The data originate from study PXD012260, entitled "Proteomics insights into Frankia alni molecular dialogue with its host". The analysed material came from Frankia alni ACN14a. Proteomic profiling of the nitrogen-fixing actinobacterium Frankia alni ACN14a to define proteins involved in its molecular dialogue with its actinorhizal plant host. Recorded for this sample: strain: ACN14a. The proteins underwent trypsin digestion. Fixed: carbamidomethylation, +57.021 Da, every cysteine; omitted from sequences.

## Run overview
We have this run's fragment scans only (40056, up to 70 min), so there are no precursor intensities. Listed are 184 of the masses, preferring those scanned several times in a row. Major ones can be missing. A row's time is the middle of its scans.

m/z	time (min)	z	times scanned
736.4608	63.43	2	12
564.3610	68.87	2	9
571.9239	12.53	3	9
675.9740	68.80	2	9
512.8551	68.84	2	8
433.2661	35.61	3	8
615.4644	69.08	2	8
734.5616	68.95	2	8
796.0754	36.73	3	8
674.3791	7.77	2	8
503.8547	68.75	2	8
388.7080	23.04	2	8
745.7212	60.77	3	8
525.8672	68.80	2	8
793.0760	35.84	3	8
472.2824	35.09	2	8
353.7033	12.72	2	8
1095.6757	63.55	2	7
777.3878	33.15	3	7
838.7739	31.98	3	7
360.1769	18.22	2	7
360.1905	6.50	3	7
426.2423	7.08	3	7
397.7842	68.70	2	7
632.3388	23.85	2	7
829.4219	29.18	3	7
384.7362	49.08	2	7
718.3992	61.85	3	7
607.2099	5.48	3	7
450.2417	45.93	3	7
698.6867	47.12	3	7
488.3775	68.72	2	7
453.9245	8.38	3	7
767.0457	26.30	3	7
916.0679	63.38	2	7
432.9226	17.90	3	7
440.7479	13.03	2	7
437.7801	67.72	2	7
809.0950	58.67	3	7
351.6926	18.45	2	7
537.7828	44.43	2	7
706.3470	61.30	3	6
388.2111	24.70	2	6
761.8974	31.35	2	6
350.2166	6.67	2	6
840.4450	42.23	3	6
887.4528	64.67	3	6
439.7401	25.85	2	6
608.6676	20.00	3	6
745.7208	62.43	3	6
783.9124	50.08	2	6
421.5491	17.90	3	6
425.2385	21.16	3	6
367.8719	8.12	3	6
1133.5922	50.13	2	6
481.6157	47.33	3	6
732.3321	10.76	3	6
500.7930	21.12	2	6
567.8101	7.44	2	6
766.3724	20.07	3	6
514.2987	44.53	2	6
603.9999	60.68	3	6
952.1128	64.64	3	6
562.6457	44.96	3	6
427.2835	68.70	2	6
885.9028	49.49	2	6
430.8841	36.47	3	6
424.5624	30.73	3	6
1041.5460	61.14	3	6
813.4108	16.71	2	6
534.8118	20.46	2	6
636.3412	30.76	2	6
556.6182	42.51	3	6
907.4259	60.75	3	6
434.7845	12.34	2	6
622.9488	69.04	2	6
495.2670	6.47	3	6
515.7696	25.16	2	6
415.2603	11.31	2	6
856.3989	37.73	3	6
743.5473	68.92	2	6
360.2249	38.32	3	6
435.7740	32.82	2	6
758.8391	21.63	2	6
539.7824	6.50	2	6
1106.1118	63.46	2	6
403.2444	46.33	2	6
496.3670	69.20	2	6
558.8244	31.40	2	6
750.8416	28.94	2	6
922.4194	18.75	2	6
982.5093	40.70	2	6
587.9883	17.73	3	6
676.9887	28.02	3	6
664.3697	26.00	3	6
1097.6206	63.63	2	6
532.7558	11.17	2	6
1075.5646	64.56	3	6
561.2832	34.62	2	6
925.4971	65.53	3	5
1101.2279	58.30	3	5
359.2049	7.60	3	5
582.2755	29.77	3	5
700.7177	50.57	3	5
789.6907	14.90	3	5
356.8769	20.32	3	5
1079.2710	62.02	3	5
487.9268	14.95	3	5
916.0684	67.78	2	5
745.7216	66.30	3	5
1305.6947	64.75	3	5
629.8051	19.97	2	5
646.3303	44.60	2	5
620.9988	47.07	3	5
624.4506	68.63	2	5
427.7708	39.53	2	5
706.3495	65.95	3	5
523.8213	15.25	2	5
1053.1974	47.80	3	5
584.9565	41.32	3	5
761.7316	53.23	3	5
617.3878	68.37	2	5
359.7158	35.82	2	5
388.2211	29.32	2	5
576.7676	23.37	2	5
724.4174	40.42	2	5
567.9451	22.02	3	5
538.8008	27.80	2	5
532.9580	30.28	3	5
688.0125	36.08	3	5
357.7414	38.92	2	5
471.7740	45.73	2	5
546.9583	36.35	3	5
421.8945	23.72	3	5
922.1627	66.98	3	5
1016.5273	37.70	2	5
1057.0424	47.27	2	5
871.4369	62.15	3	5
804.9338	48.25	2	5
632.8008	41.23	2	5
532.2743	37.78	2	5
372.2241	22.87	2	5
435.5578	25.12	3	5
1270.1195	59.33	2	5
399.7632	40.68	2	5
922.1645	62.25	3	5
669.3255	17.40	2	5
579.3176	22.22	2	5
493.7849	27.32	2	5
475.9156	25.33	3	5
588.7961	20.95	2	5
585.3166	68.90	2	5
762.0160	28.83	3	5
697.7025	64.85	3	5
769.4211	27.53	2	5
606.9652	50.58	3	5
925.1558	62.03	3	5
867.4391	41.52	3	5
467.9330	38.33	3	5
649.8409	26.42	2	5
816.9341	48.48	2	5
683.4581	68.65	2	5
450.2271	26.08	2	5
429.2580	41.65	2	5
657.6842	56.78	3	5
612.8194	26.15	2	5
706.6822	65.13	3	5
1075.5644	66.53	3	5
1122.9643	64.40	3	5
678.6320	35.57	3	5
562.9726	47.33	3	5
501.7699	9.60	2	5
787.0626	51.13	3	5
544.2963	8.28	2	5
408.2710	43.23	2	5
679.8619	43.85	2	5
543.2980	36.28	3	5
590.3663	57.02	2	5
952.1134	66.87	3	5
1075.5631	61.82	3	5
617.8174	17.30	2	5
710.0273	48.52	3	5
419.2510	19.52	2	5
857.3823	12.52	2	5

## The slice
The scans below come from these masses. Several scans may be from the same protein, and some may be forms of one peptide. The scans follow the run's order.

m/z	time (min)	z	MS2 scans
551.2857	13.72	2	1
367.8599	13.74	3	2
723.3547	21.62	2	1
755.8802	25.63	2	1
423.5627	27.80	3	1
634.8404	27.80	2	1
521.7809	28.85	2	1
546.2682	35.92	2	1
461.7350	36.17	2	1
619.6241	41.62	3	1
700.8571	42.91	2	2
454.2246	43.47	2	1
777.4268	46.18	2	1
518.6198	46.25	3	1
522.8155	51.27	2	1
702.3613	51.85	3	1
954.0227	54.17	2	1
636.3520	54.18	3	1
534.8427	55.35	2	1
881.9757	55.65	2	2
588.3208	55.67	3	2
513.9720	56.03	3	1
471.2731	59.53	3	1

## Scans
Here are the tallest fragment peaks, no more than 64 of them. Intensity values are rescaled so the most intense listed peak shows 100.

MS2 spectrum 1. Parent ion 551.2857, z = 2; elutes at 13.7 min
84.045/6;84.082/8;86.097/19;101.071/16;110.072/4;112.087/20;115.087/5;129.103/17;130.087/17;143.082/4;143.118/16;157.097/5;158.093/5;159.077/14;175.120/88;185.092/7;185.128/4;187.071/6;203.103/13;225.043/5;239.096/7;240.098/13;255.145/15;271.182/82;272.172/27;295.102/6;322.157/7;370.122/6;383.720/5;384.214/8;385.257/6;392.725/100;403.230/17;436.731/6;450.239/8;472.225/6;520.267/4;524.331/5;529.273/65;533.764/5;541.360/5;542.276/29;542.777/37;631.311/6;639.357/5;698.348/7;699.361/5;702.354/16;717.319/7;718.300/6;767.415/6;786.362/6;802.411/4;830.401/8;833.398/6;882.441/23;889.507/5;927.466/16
Peak assignments:
  175.120 y1 +R
  272.172 y2 +P
  385.257 y3 +L
  541.360 y4 +R
  271.182 y4++
  392.725 y6++ +QD
  450.239 y7++ +D
  203.103 b2 +TT
  717.319 b6
  830.401 b7 +L
  158.093 y1-NH3
  255.145 y2-NH3
  524.331 y4-NH3
  639.357 y5-NH3
  767.415 y6-NH3
  383.720 y6-H2O++
  384.214 y6-NH3++
  882.441 y7-NH3
  185.092 b2-H2O
  802.411 a7
  542.276 precursor-H2O++
  542.777 precursor-NH3++
  84.045 imm(Q-NH3)
  86.097 imm(L/I)
  101.071 imm(Q)
  112.087 imm(R-NH3)
Putative peptide: TTDQDRLPR
Confidence: near certain, 99%

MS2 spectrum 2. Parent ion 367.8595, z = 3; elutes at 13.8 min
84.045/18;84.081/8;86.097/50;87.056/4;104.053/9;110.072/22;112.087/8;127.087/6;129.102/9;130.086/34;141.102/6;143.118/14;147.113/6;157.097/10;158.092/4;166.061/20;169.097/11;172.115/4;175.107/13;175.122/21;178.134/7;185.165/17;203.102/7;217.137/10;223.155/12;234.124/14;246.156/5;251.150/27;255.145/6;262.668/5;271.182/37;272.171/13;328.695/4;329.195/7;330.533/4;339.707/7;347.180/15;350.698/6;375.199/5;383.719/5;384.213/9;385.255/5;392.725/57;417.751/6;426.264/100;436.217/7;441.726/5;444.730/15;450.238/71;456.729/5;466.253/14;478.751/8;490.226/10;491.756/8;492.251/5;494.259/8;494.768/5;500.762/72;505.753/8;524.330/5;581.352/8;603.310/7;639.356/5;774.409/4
The same neutral mass as scan 1, in a different charge state and at about the same time. Recurring here: that scan's b2, y2, y3, y4++, y6++ and y7++.
Peak assignments:
  272.171 y2 +PR
  385.255 y3 +L
  271.182 y4++ +R
  328.695 y5++ +D
  392.725 y6++ +Q
  450.238 y7++ +D
  500.762 y8++ +T
  203.102 b2 +TT
  158.092 y1-NH3
  255.145 y2-NH3
  524.330 y4-NH3
  262.668 y4-NH3++
  639.356 y5-NH3
  383.719 y6-H2O++
  384.213 y6-NH3++
  441.726 y7-NH3++
  491.756 y8-H2O++
  492.251 y8-NH3++
  175.107 a2
  84.045 imm(Q-NH3)
  86.097 imm(L/I)
  112.087 imm(R-NH3)
Putative peptide: TTDQDRLPR
Confidence: near certain, 99%

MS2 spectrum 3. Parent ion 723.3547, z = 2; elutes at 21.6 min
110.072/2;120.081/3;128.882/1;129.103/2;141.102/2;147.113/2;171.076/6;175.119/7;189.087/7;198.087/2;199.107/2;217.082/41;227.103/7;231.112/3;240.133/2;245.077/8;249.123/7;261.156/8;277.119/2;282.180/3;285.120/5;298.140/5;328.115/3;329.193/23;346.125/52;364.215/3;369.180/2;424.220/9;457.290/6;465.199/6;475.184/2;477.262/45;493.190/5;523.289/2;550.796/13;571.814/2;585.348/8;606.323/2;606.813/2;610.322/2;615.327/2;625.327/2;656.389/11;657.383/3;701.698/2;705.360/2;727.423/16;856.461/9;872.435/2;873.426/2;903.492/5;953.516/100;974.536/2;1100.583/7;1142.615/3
Peak assignments:
  175.119 y1 +R
  329.193 y3 +PG
  457.290 y4 +K
  585.348 y5 +Q
  656.389 y6 +A
  727.423 y7 +A
  364.215 y7++
  856.461 y8 +E
  953.516 y9 +P
  477.262 y9++
  1100.583 y10 +F
  550.796 y10++
  217.082 b2 +TD
  346.125 b3 +E
  493.190 b4 +F
  328.115 b3-H2O
  475.184 b4-H2O
  189.087 a2
  465.199 a4
  199.107 int(PE-CO)
  227.103 int(PE)
  245.077 int(DE)
  249.123 int(EF-CO)
  277.119 int(EF)
  298.140 int(PEA)
  369.180 int(PEAA)
  625.327 int(PEAAQK)
  120.081 imm(F)
Putative peptide: TDEFPEAAQKPGR
Confidence: near certain, 99%

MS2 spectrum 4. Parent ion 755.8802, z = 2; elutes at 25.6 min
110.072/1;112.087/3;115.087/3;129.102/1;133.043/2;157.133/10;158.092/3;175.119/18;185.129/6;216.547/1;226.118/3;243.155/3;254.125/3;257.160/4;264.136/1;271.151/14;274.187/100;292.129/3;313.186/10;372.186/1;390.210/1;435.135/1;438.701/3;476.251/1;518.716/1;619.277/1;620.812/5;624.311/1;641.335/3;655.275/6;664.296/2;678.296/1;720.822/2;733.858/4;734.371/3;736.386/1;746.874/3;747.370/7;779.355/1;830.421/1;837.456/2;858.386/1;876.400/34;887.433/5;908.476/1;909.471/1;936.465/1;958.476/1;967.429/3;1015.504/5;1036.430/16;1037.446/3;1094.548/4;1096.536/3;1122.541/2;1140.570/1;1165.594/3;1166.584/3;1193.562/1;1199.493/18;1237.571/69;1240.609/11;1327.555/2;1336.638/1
Peak assignments:
  175.119 y1 +R
  274.187 y2 +V
  830.421 y7
  887.433 y8 +G
  958.476 y9 +A
  1015.504 y10 +G
  1240.609 y12 +PQ
  620.812 y12++
  271.151 b3 +GGR
  936.465 b11
  1122.541 b12 +W
  1237.571 b13 +D
  1336.638 b14 +V
  158.092 y1-NH3
  257.160 y2-NH3
  372.186 y3-NH3
  254.125 b3-NH3
  243.155 a3
  1094.548 a12
  746.874 precursor-H2O++
  747.370 precursor-NH3++
  226.118 int(PQ)
  112.087 imm(R-NH3)
Putative peptide: GGRPQGAGPTGWDVR
Confidence: near certain, 99%

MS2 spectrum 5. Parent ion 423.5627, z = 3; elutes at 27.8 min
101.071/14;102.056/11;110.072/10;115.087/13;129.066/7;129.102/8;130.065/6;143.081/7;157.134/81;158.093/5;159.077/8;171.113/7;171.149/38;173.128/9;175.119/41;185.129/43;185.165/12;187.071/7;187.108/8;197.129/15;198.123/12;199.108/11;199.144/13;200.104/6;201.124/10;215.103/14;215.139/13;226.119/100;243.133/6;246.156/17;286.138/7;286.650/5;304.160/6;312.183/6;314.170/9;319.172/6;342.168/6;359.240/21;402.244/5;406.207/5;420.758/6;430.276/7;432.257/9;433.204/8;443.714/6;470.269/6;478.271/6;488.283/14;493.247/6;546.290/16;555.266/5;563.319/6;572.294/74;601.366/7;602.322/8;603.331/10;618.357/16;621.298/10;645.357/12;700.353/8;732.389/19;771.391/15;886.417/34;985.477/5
Peak assignments:
  175.119 y1 +R
  572.294 y4 +PYH
  286.650 y4++
  700.353 y5 +Q
  771.391 y6 +A
  886.417 y7 +D
  443.714 y7++
  985.477 y8 +V
  493.247 y8++
  185.129 b2 +AL
  158.093 y1-NH3
  555.266 y4-NH3
  342.168 y5-NH3++
  157.134 a2
  286.138 int(VDA)
  314.170 int(VVD)
  101.071 imm(Q)
  110.072 imm(H)
Putative peptide: ALVVDAQPYHR
Confidence: near certain, 99%

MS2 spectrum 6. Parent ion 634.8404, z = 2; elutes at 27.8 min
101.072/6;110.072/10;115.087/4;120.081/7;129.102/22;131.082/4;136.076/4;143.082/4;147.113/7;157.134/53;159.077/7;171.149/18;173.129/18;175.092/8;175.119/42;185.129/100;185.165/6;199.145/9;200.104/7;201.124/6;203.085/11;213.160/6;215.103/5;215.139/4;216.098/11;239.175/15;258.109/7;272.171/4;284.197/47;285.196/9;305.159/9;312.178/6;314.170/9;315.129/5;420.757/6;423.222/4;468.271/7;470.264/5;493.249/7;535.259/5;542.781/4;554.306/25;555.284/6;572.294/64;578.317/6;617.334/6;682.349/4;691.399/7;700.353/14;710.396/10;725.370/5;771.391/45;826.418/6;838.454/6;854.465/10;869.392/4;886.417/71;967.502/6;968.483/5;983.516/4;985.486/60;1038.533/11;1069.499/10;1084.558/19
The same neutral mass as scan 5, at another charge and at about the same time. Recurring here: that scan's b2, y1, y4, y5, y6, y7, y8 and y8++.
Peak assignments:
  175.119 y1 +R
  312.178 y2 +H
  572.294 y4 +PY
  700.353 y5 +Q
  771.391 y6 +A
  886.417 y7 +D
  985.486 y8 +V
  493.249 y8++
  1084.558 y9 +V
  542.781 y9++
  185.129 b2 +AL
  284.197 b3 +V
  869.392 y7-NH3
  157.134 a2
  171.149 int(VV-CO)
  185.165 int(LV-CO)
  199.145 int(VV)
  200.104 int(AQ)
  213.160 int(LV)
  215.103 int(VD)
  314.170 int(VVD)
  315.129 int(DAQ)
  101.072 imm(Q)
  110.072 imm(H)
  136.076 imm(Y)
Putative peptide: ALVVDAQPYHR
Confidence: near certain, 99%
Likely also present: AMVEQGVPAGPGR (2+), giving b2 203.085, y6 554.306, y8 710.396, y9 838.454, y10 967.502

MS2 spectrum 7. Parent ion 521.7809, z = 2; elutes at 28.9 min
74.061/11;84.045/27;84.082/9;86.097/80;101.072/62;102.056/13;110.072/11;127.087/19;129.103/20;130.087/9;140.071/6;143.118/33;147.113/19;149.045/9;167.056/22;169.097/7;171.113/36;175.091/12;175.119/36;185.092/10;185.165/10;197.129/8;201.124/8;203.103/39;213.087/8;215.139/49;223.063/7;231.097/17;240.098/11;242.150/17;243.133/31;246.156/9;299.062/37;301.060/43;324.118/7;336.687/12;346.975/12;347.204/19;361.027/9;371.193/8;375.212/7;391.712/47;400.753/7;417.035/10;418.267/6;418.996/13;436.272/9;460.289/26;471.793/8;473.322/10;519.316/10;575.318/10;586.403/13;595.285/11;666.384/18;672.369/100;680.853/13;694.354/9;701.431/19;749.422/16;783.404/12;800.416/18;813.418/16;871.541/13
Peak assignments:
  175.119 y1 +R
  246.156 y2 +A
  347.204 y3 +T
  460.289 y4 +L
  575.318 y5 +D
  672.369 y6 +P
  336.687 y6++
  243.133 b2 +LE
  371.193 b3 +Q
  783.404 y7-NH3
  391.712 y7-H2O++
  215.139 a2
  74.061 imm(T)
  84.045 imm(E-H2O)
  86.097 imm(L/I)
  101.072 imm(Q)
  102.056 imm(E)
Putative peptide: LEQPDLTAR
Confidence: near certain, 99%
Likely also present: TEM[Oxidation]FTTGIK (2+), giving y1 147.113, b2 231.097, y4 418.267, y5 519.316, y6 666.384, y7 813.418

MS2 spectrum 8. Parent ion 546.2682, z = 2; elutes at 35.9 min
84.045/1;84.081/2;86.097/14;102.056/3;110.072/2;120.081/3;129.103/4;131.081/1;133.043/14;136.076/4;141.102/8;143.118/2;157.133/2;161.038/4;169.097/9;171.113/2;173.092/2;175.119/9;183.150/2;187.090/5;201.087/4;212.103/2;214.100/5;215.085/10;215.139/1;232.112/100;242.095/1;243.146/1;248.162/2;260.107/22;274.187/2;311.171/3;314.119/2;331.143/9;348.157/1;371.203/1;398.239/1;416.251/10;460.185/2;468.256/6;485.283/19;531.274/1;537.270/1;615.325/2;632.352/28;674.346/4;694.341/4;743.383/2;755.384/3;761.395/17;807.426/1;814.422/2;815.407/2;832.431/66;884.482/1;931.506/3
Peak assignments:
  175.119 y1 +R
  274.187 y2 +V
  485.283 y4 +PN
  243.146 y4++
  632.352 y5 +F
  761.395 y6 +E
  832.431 y7 +A
  931.506 y8 +V
  260.107 b2 +CV
  331.143 b3 +A
  460.185 b4 +E
  371.203 y3-NH3
  468.256 y4-NH3
  615.325 y5-NH3
  743.383 y6-H2O
  814.422 y7-H2O
  815.407 y7-NH3
  242.095 b2-H2O
  133.043 a1
  232.112 a2
  143.118 int(VA-CO)
  171.113 int(VA)
  173.092 int(AE-CO)
  201.087 int(AE)
  212.103 int(PN)
  311.171 int(PNV)
  348.157 int(AEF)
  84.045 imm(E-H2O)
  102.056 imm(E)
  120.081 imm(F)
Putative peptide: CVAEFPNVR
Confidence: near certain, 99%

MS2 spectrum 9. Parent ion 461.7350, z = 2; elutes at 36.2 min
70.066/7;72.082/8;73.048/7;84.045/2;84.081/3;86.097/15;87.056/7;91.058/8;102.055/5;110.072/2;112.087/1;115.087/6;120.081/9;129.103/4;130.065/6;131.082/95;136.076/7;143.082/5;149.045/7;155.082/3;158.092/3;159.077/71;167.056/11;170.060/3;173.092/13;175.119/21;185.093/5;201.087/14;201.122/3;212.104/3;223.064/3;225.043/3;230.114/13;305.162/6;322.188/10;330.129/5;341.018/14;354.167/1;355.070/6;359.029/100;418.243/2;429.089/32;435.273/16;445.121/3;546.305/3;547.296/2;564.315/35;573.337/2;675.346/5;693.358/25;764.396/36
Peak assignments:
  175.119 y1 +R
  322.188 y2 +F
  435.273 y3 +L
  564.315 y4 +E
  693.358 y5 +E
  764.396 y6 +A
  159.077 b2 +SA
  230.114 b3 +A
  158.092 y1-NH3
  305.162 y2-NH3
  418.243 y3-NH3
  546.305 y4-H2O
  675.346 y5-H2O
  212.104 b3-H2O
  131.082 a2
  115.087 int(AA-CO)
  143.082 int(AA)
  173.092 int(AE-CO)
  201.087 int(AE)
  330.129 int(AEE)
  84.045 imm(E-H2O)
  86.097 imm(L/I)
  102.055 imm(E)
  112.087 imm(R-NH3)
  120.081 imm(F)
Putative peptide: SAAEELFR
Confidence: near certain, 99%

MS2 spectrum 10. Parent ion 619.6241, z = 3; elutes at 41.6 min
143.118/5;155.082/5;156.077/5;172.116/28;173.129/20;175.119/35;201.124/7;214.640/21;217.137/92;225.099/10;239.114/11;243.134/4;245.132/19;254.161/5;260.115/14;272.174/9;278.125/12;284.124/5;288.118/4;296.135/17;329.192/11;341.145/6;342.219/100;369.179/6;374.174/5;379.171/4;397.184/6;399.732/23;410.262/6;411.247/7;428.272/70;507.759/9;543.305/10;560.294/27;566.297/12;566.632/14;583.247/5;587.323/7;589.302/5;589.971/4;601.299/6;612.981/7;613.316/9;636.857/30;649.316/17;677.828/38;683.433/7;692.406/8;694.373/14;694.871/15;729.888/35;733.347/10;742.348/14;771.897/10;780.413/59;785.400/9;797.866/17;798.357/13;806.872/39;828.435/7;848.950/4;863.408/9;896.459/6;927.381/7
Peak assignments:
  175.119 y1 +R
  428.272 y3 +PR
  214.640 y3++
  543.305 y4 +D
  507.759 y8++
  649.316 y11++ +PGE
  677.828 y12++ +G
  742.348 y13++ +E
  806.872 y14++ +E
  863.408 y15++ +I
  245.132 b2 +MI
  374.174 b3 +E
  410.262 y3-H2O
  411.247 y3-NH3
  733.347 y13-H2O++
  797.866 y14-H2O++
  798.357 y14-NH3++
  217.137 a2
  155.082 int(GP)
  243.134 int(IE)
  254.161 int(PR)
  284.124 int(EGP)
  341.145 int(EGPG)
Putative peptide: MIEEGPGEGLWDDPRR
Confidence: near certain, 99%
Likely also present: ASHTADVFLDDVRVPGR (3+), giving b3 296.135, y3 329.192, b4 397.184, b6 583.247, y6 683.433

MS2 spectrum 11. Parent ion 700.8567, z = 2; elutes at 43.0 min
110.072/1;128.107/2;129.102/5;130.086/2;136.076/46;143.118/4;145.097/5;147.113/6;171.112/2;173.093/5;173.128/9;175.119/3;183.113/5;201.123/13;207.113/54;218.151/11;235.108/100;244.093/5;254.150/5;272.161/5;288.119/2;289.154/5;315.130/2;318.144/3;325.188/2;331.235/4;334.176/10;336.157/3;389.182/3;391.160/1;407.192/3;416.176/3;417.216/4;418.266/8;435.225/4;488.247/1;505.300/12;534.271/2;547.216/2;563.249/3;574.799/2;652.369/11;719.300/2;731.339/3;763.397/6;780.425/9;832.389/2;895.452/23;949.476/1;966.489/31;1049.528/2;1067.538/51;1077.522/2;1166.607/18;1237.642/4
Peak assignments:
  147.113 y1 +K
  218.151 y2 +A
  331.235 y3 +I
  418.266 y4 +S
  505.300 y5 +S
  652.369 y6 +F
  780.425 y7 +Q
  895.452 y8 +D
  966.489 y9 +A
  1067.538 y10 +T
  534.271 y10++
  1166.607 y11 +V
  1237.642 y12 +A
  235.108 b2 +YA
  334.176 b3 +V
  435.225 b4 +T
  129.102 y1-H2O
  130.086 y1-NH3
  201.123 y2-NH3
  763.397 y7-NH3
  1049.528 y10-H2O
  574.799 y11-H2O++
  417.216 b4-H2O
  488.247 b5-H2O
  731.339 b7-H2O
  207.113 a2
  143.118 int(AV-CO)
  145.097 int(TA-CO)
  171.112 int(AV)
  173.093 int(TA)
  244.093 int(DQ)
  254.150 int(AVT-H2O)
  272.161 int(AVT)
  288.119 int(TAD)
  315.130 int(ADQ)
  391.160 int(DQF)
  416.176 int(TADQ)
  136.076 imm(Y)
Putative peptide: YAVTADQFSSIAK
Confidence: near certain, 99%

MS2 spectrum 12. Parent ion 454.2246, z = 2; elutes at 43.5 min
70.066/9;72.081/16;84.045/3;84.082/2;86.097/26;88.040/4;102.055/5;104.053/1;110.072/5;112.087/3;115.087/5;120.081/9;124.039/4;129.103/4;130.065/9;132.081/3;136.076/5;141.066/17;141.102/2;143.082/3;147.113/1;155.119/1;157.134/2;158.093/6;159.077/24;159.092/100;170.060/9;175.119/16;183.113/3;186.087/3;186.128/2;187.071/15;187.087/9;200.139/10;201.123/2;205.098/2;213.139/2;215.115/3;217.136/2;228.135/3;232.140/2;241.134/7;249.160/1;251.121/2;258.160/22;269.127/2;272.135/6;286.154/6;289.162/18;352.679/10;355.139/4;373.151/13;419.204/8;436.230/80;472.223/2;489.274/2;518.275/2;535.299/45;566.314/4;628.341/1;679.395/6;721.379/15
Peak assignments:
  175.119 y1 +R
  232.140 y2 +G
  289.162 y3 +G
  436.230 y4 +F
  535.299 y5 +V
  721.379 y6 +W
  187.071 b2 +GE
  373.151 b3 +W
  472.223 b4 +V
  158.093 y1-NH3
  215.115 y2-NH3
  272.135 y3-NH3
  419.204 y4-NH3
  518.275 y5-NH3
  352.679 y6-NH3++
  355.139 b3-H2O
  159.077 a2
  205.098 int(FG)
  258.160 int(WV-CO)
  286.154 int(WV)
  72.081 imm(V)
  84.045 imm(E-H2O)
  102.055 imm(E)
  112.087 imm(R-NH3)
  120.081 imm(F)
  159.092 imm(W)
Putative peptide: GEWVFGGR
Confidence: near certain, 99%

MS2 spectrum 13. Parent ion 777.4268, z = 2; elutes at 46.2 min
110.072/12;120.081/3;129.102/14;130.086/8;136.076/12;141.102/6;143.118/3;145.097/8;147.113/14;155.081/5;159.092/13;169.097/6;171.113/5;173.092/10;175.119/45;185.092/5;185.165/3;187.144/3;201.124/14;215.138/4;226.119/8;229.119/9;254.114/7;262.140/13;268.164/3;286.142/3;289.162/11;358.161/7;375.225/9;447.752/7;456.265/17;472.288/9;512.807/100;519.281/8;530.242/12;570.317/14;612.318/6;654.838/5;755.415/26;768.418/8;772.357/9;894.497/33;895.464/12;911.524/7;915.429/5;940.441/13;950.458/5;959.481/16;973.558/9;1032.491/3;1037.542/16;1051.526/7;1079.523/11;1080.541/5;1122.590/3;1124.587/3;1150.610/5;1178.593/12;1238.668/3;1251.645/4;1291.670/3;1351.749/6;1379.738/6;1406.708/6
Peak assignments:
  175.119 y1 +R
  472.288 y4 +PTV
  911.524 y7 +PWR
  456.265 y7++
  512.807 y8++ +I
  570.317 y9++ +D
  173.092 b2 +TA
  530.242 b5 +LED
  1379.738 b12
  894.497 y7-NH3
  447.752 y7-NH3++
  1251.645 y10-NH3
  155.081 b2-H2O
  268.164 b3-H2O
  145.097 a2
  768.418 precursor-H2O++
  201.124 int(TV)
  229.119 int(DI)
  358.161 int(LED)
  159.092 imm(W)
Putative peptide: TALEDIPWRPTVR
Confidence: near certain, 99%

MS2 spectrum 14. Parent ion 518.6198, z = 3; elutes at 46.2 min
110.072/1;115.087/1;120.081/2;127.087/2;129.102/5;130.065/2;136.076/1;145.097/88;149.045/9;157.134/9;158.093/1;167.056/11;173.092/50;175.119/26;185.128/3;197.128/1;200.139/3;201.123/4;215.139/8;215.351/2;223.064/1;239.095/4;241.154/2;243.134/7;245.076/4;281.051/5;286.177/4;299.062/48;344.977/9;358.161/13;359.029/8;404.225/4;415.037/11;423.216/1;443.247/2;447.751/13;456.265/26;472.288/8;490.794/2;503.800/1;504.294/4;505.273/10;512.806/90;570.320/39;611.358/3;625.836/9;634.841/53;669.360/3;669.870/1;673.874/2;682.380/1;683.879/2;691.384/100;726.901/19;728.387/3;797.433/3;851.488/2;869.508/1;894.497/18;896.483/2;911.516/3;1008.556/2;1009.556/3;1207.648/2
The same neutral mass as scan 13, in a different charge state and at about the same time. Recurring here: scan 13's b2, y1, y4, y7, y7++, y8++ and y9++.
Peak assignments:
  175.119 y1 +R
  472.288 y4 +PTV
  911.516 y7 +PWR
  456.265 y7++
  512.806 y8++ +I
  570.320 y9++ +D
  634.841 y10++ +E
  691.384 y11++ +L
  726.901 y12++ +A
  173.092 b2 +TA
  286.177 b3 +L
  158.093 y1-NH3
  611.358 y5-NH3
  894.497 y7-NH3
  447.751 y7-NH3++
  503.800 y8-H2O++
  504.294 y8-NH3++
  625.836 y10-H2O++
  682.380 y11-H2O++
  145.097 a2
  157.134 int(AL-CO)
  185.128 int(AL)
  201.123 int(TV)
  215.139 int(LE-CO)
  243.134 int(LE)
  245.076 int(ED)
  358.161 int(LED)
Putative peptide: TALEDIPWRPTVR
Confidence: near certain, 99%

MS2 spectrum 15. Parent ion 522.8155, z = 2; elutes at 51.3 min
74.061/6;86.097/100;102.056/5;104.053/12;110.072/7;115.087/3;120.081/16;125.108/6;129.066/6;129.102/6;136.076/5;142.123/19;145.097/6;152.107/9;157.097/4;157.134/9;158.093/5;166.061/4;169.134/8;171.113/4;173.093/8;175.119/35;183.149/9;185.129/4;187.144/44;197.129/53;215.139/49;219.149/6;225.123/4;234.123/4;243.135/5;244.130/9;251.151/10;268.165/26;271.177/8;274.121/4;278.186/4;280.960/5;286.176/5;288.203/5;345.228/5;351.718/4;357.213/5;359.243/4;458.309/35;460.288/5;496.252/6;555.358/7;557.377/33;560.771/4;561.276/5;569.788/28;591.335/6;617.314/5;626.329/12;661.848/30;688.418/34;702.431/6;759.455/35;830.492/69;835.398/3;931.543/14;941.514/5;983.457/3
Peak assignments:
  175.119 y1 +R
  288.203 y2 +L
  458.309 y4 +GL
  557.377 y5 +V
  688.418 y6 +M
  759.455 y7 +A
  830.492 y8 +A
  931.543 y9 +T
  215.139 b2 +LT
  286.176 b3 +A
  357.213 b4 +A
  158.093 y1-NH3
  271.177 y2-NH3
  197.129 b2-H2O
  268.165 b3-H2O
  626.329 b7-H2O
  187.144 a2
  129.102 int(VG-CO)
  145.097 int(TA-CO)
  157.097 int(VG)
  171.113 int(GL)
  173.093 int(TA)
  244.130 int(TAA)
  274.121 int(AAM)
  74.061 imm(T)
  86.097 imm(L/I)
  104.053 imm(M)
Putative peptide: LTAAMVGLLR
Confidence: near certain, 99%

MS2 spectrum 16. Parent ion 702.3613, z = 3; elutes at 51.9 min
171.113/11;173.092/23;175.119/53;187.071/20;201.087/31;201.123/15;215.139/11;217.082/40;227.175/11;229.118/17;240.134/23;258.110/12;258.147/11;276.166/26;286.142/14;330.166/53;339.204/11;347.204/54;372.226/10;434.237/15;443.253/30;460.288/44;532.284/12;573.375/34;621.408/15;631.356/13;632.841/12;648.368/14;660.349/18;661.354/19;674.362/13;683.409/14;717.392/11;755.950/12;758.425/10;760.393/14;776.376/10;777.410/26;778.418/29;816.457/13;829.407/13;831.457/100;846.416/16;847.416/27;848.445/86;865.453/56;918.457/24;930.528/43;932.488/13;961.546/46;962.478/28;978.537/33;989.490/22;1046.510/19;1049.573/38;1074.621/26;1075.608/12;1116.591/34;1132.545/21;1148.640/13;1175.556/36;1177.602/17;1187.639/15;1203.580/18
Peak assignments:
  175.119 y1 +R
  276.166 y2 +T
  347.204 y3 +A
  460.288 y4 +L
  573.375 y5 +L
  831.457 y7 +EE
  930.528 y8 +V
  1116.591 y10 +GE
  1187.639 y11 +A
  372.226 b4
  847.416 b9
  918.457 b10 +A
  989.490 b11 +A
  1046.510 b12 +G
  1175.556 b13 +E
  829.407 b9-H2O
  258.110 int(AGE)
  286.142 int(GEV)
Putative peptide: KSGVATESSAAGEVEELLATR
Confidence: near certain, 99%

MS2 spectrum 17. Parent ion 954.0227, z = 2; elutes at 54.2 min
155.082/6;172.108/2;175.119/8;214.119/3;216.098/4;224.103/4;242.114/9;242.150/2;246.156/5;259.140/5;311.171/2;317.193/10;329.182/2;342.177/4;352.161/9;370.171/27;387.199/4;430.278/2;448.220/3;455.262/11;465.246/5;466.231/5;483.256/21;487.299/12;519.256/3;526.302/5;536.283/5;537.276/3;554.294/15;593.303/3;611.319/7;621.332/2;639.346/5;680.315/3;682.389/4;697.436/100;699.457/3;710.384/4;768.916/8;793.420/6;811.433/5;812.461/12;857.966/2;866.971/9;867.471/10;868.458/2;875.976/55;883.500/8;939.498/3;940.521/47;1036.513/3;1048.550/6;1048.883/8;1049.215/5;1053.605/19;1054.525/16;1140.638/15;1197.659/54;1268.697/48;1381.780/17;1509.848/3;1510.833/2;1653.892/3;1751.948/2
Peak assignments:
  175.119 y1 +R
  246.156 y2 +A
  317.193 y3 +A
  430.278 y4 +L
  487.299 y5 +G
  697.436 y7 +PI
  812.461 y8 +D
  883.500 y9 +A
  940.521 y10 +G
  1053.605 y11 +L
  1140.638 y12 +S
  1197.659 y13 +G
  1268.697 y14 +A
  1381.780 y15 +L
  1509.848 y16 +Q
  1653.892 y18 +GS
  875.976 y19++ +P
  311.171 b4
  639.346 b7 +SQL
  710.384 b8 +A
  682.389 y15-H2O++
  866.971 y19-H2O++
  867.471 y19-NH3++
  621.332 b7-H2O
  155.082 int(PG)
  216.098 int(SQ)
  224.103 int(PGS-H2O)
  242.114 int(PGS)
  242.150 int(QL)
  329.182 int(SQL)
  370.171 int(PGSQ)
  483.256 int(PGSQL)
  554.294 int(PGSQLA)
Putative peptide: GVPGSQLAGSLGADPIGLAAR
Confidence: near certain, 99%

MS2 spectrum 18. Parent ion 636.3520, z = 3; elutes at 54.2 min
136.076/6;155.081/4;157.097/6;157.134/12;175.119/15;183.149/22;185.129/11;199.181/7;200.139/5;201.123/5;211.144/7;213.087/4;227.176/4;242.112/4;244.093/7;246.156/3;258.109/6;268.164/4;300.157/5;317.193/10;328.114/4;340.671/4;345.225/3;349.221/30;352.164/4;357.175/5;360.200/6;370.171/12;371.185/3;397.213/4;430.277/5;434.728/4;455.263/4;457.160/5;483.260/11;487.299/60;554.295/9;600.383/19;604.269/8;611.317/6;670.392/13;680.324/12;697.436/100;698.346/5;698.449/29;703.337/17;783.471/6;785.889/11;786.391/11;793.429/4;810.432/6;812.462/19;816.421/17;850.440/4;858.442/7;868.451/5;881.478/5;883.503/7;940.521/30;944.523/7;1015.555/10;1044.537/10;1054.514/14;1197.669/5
Same neutral mass as scan 17, at another charge and at about the same time. Shared peaks include that scan's y3, y4, y5, y7, y8, y9, y10 and y13.
Peak assignments:
  175.119 y1 +R
  246.156 y2 +A
  317.193 y3 +A
  430.277 y4 +L
  487.299 y5 +G
  600.383 y6 +I
  697.436 y7 +P
  349.221 y7++
  812.462 y8 +D
  883.503 y9 +A
  940.521 y10 +G
  1197.669 y13 +GSL
  157.097 b2 +GV
  155.081 int(PG)
  157.134 int(LA-CO)
  183.149 int(PI-CO)
  185.129 int(LA)
  201.123 int(SL)
  211.144 int(PI)
  213.087 int(DP)
  242.112 int(PGS)
  244.093 int(GAD)
  268.164 int(PIG)
  357.175 int(LGAD)
  370.171 int(PGSQ)
  483.260 int(PGSQL)
  554.295 int(PGSQLA)
Putative peptide: GVPGSQLAGSLGADPIGLAAR
Confidence: near certain, 99%

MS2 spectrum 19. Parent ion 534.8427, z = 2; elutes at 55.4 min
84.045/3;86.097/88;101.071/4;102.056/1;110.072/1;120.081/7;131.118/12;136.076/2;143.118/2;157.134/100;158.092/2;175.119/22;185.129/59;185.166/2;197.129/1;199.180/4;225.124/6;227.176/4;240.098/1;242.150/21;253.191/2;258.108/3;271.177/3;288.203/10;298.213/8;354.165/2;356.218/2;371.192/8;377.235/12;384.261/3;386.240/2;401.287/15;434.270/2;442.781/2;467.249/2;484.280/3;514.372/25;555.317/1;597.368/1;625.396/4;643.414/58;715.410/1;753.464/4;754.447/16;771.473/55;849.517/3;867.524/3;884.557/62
Peak assignments:
  175.119 y1 +R
  288.203 y2 +L
  401.287 y3 +L
  514.372 y4 +I
  643.414 y5 +E
  771.473 y6 +Q
  386.240 y6++
  884.557 y7 +L
  442.781 y7++
  185.129 b2 +AI
  298.213 b3 +L
  555.317 b5 +QE
  158.092 y1-NH3
  271.177 y2-NH3
  384.261 y3-NH3
  753.464 y6-H2O
  754.447 y6-NH3
  377.235 y6-H2O++
  867.524 y7-NH3
  434.270 y7-NH3++
  157.134 a2
  199.180 int(IL-CO)
  227.176 int(IL)
  240.098 int(QE-H2O)
  242.150 int(LQ)
  258.108 int(QE)
  356.218 int(EIL)
  371.192 int(LQE)
  484.280 int(ILQE)
  84.045 imm(E-H2O)
  86.097 imm(L/I)
  101.071 imm(Q)
  102.056 imm(E)
Putative peptide: AILQEILLR
Confidence: near certain, 99%

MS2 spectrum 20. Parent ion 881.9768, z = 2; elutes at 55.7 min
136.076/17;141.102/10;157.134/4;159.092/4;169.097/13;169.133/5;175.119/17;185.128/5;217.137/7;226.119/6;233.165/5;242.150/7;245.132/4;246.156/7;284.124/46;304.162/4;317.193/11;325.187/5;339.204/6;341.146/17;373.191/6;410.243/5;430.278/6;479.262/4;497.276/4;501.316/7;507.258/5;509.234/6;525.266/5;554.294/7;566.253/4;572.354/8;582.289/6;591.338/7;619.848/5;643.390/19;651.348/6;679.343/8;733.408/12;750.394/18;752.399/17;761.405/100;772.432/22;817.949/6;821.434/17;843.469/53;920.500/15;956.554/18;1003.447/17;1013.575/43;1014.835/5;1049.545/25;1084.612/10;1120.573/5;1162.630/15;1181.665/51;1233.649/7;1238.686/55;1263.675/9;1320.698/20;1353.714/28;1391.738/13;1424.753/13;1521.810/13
Peak assignments:
  175.119 y1 +R
  246.156 y2 +A
  317.193 y3 +A
  430.278 y4 +L
  501.316 y5 +A
  572.354 y6 +A
  643.390 y7 +A
  772.432 y8 +E
  843.469 y9 +A
  956.554 y10 +L
  1013.575 y11 +G
  1084.612 y12 +A
  1181.665 y13 +P
  591.338 y13++
  1238.686 y14 +G
  619.848 y14++
  1353.714 y15 +D
  1424.753 y16 +A
  1521.810 y17 +P
  761.405 y17++
  817.949 y18++ +L
  242.150 b3 +AGL
  339.204 b4 +P
  410.243 b5 +A
  525.266 b6 +D
  582.289 b7 +G
  679.343 b8 +P
  1120.573 b13
  752.399 y17-H2O++
  507.258 b6-H2O
  497.276 a6
  554.294 a7
  651.348 a8
  141.102 int(PA-CO)
  157.134 int(LA-CO)
  169.097 int(PA)
  185.128 int(LA)
  226.119 int(GPA)
  284.124 int(PAD)
  341.146 int(PADG)
  509.234 int(PADGPA)
Putative peptide: AGLPADGPAGLAEAAALAAR
Confidence: near certain, 99%

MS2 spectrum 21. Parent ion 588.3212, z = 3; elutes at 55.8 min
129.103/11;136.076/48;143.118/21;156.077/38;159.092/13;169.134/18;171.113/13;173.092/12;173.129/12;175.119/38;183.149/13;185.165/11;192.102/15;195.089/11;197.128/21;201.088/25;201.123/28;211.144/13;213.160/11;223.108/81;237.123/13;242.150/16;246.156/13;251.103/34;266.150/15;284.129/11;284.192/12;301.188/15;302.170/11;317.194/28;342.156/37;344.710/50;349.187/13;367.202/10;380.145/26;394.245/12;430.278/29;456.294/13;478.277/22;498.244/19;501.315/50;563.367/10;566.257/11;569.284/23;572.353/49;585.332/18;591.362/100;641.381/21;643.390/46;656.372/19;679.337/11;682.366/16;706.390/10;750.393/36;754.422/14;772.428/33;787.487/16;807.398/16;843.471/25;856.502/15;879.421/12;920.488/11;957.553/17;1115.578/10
Same neutral mass as scan 20, in a different charge state and at about the same time. Shared peaks include that scan's y2, y3, y4, y5, y6, y7, y8 and y9.
Peak assignments:
  175.119 y1 +R
  246.156 y2 +A
  317.194 y3 +A
  430.278 y4 +L
  501.315 y5 +A
  572.353 y6 +A
  643.390 y7 +A
  772.428 y8 +E
  843.471 y9 +A
  242.150 b3 +AGL
  679.337 b8
  807.398 b10 +AG
  920.488 b11 +L
  754.422 y8-H2O
Putative peptide: AGLPADGPAGLAEAAALAAR
Confidence: near certain, 99%

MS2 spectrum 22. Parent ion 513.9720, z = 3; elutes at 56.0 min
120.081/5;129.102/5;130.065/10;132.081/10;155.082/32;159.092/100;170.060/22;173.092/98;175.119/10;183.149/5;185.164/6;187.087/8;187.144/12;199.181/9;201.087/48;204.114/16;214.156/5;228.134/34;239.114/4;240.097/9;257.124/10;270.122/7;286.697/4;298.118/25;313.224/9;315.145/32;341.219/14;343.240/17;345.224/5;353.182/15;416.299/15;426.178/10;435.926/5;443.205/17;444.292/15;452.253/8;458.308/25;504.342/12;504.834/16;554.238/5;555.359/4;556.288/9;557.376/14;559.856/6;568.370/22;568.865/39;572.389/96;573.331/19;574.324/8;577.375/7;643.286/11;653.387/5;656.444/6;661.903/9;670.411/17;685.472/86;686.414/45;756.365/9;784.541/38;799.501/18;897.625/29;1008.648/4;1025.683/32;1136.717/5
Peak assignments:
  416.299 y3 +LRK
  572.389 y5 +GV
  286.697 y5++
  685.472 y6 +L
  343.240 y6++
  784.541 y7 +V
  897.625 y8 +L
  1025.683 y9 +Q
  577.375 y10++ +Q
  670.411 y11++ +W
  201.087 b2 +AE
  643.286 b5 +WQQ
  756.365 b6 +L
  129.102 y1-H2O
  555.359 y5-NH3
  1008.648 y9-NH3
  504.834 y9-NH3++
  1136.717 y10-NH3
  568.865 y10-NH3++
  661.903 y11-NH3++
  173.092 a2
  257.124 int(QQ)
  315.145 int(WQ)
  443.205 int(WQQ)
  556.288 int(WQQL)
  159.092 imm(W)
Putative peptide: AEWQQLVLGVLRK
Confidence: near certain, 99%
Likely also present: GGLILDIGLR (2+), giving y1 175.119, b3 228.134, b4 341.219, y3 345.224, y4 458.308, y7 799.501

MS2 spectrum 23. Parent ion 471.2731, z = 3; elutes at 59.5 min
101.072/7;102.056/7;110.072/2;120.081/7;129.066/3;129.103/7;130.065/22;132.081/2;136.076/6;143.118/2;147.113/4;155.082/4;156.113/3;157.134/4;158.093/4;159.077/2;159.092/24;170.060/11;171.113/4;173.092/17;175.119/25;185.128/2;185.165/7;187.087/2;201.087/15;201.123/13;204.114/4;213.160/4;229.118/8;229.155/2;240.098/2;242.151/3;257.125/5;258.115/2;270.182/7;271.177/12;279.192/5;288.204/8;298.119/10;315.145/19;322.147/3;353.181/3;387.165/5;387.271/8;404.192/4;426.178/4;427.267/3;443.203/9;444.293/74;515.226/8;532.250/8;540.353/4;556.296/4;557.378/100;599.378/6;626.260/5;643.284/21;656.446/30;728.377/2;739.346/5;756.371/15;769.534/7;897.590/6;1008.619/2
Relative to scan 22, the neutral mass is about 128.10 Da lighter. Recurring here: scan 22's b2, b5 and b6. Shifted by that mass, divided by the ion's charge: that scan's y3 to 288.204 (y2 here), y5 to 444.293 (y4 here), y6 to 557.378 (y5 here), y6++ to 279.192 (y5++ here), y7 to 656.446 (y6 here).
Peak assignments:
  175.119 y1 +R
  288.204 y2 +L
  387.271 y3 +V
  444.293 y4 +G
  557.378 y5 +L
  279.192 y5++
  656.446 y6 +V
  769.534 y7 +L
  897.590 y8 +Q
  201.087 b2 +AE
  387.165 b3 +W
  515.226 b4 +Q
  643.284 b5 +Q
  756.371 b6 +L
  158.093 y1-NH3
  271.177 y2-NH3
  427.267 y4-NH3
  540.353 y5-NH3
  1008.619 y9-NH3
  626.260 b5-NH3
  739.346 b6-NH3
  173.092 a2
  728.377 a6
  143.118 int(LG-CO)
  171.113 int(LG)
  185.165 int(LV-CO)
  213.160 int(LV)
  242.151 int(QL)
  257.125 int(QQ)
  270.182 int(VLG)
  315.145 int(WQ)
  443.203 int(WQQ)
  101.072 imm(Q)
  102.056 imm(E)
  159.092 imm(W)
Putative peptide: AEWQQLVLGVLR
Confidence: near certain, 99%

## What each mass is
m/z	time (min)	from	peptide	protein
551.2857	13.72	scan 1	TTDQDRLPR	Uncharacterized protein (Q0RTQ1)
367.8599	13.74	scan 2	TTDQDRLPR	Uncharacterized protein (Q0RTQ1)
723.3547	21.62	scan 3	TDEFPEAAQKPGR	Uncharacterized protein (Q0RTQ1)
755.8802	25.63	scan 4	GGRPQGAGPTGWDVR	mutA
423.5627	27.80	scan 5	ALVVDAQPYHR	mutA
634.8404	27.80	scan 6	ALVVDAQPYHR	mutA
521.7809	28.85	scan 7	LEQPDLTAR	Uncharacterized protein (Q0RTQ1)
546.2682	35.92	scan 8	CVAEFPNVR	mutA
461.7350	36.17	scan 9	SAAEELFR	mutA
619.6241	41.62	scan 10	MIEEGPGEGLWDDPRR	Uncharacterized protein (Q0RTQ1)
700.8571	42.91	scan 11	YAVTADQFSSIAK	mutA
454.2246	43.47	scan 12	GEWVFGGR	Uncharacterized protein (Q0RTQ1)
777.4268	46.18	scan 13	TALEDIPWRPTVR	Uncharacterized protein (Q0RTQ1)
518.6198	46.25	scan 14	TALEDIPWRPTVR	Uncharacterized protein (Q0RTQ1)
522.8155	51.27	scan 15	LTAAMVGLLR	Uncharacterized protein (Q0RTQ1)
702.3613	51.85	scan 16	KSGVATESSAAGEVEELLATR	mutA
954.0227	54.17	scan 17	GVPGSQLAGSLGADPIGLAAR	mutA
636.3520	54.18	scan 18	GVPGSQLAGSLGADPIGLAAR	mutA
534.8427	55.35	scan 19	AILQEILLR	Uncharacterized protein (Q0RTQ1)
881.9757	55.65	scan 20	AGLPADGPAGLAEAAALAAR	mutA
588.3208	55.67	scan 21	AGLPADGPAGLAEAAALAAR	mutA
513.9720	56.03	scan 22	AEWQQLVLGVLRK	mutA
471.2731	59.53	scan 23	AEWQQLVLGVLR	mutA

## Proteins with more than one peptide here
- Scans 1, 2, 3, 7, 10, 12, 13, 14, 15 and 19: 8 peptides of Uncharacterized protein (FRAAL0371, Q0RTQ1). These scans cover residues 24-31, 59-67, 176-185, 205-213, 268-280, 344-356, 484-499 and 597-605 of its 622 residues.
- Scans 4, 5, 6, 8, 9, 11, 16, 17, 18, 20, 21, 22 and 23: 10 peptides of methylmalonyl-CoA mutase (mutA, Q0RFZ7). These scans cover residues 20-52, 84-98, 162-169, 175-235 and 276-288 of its 635 residues.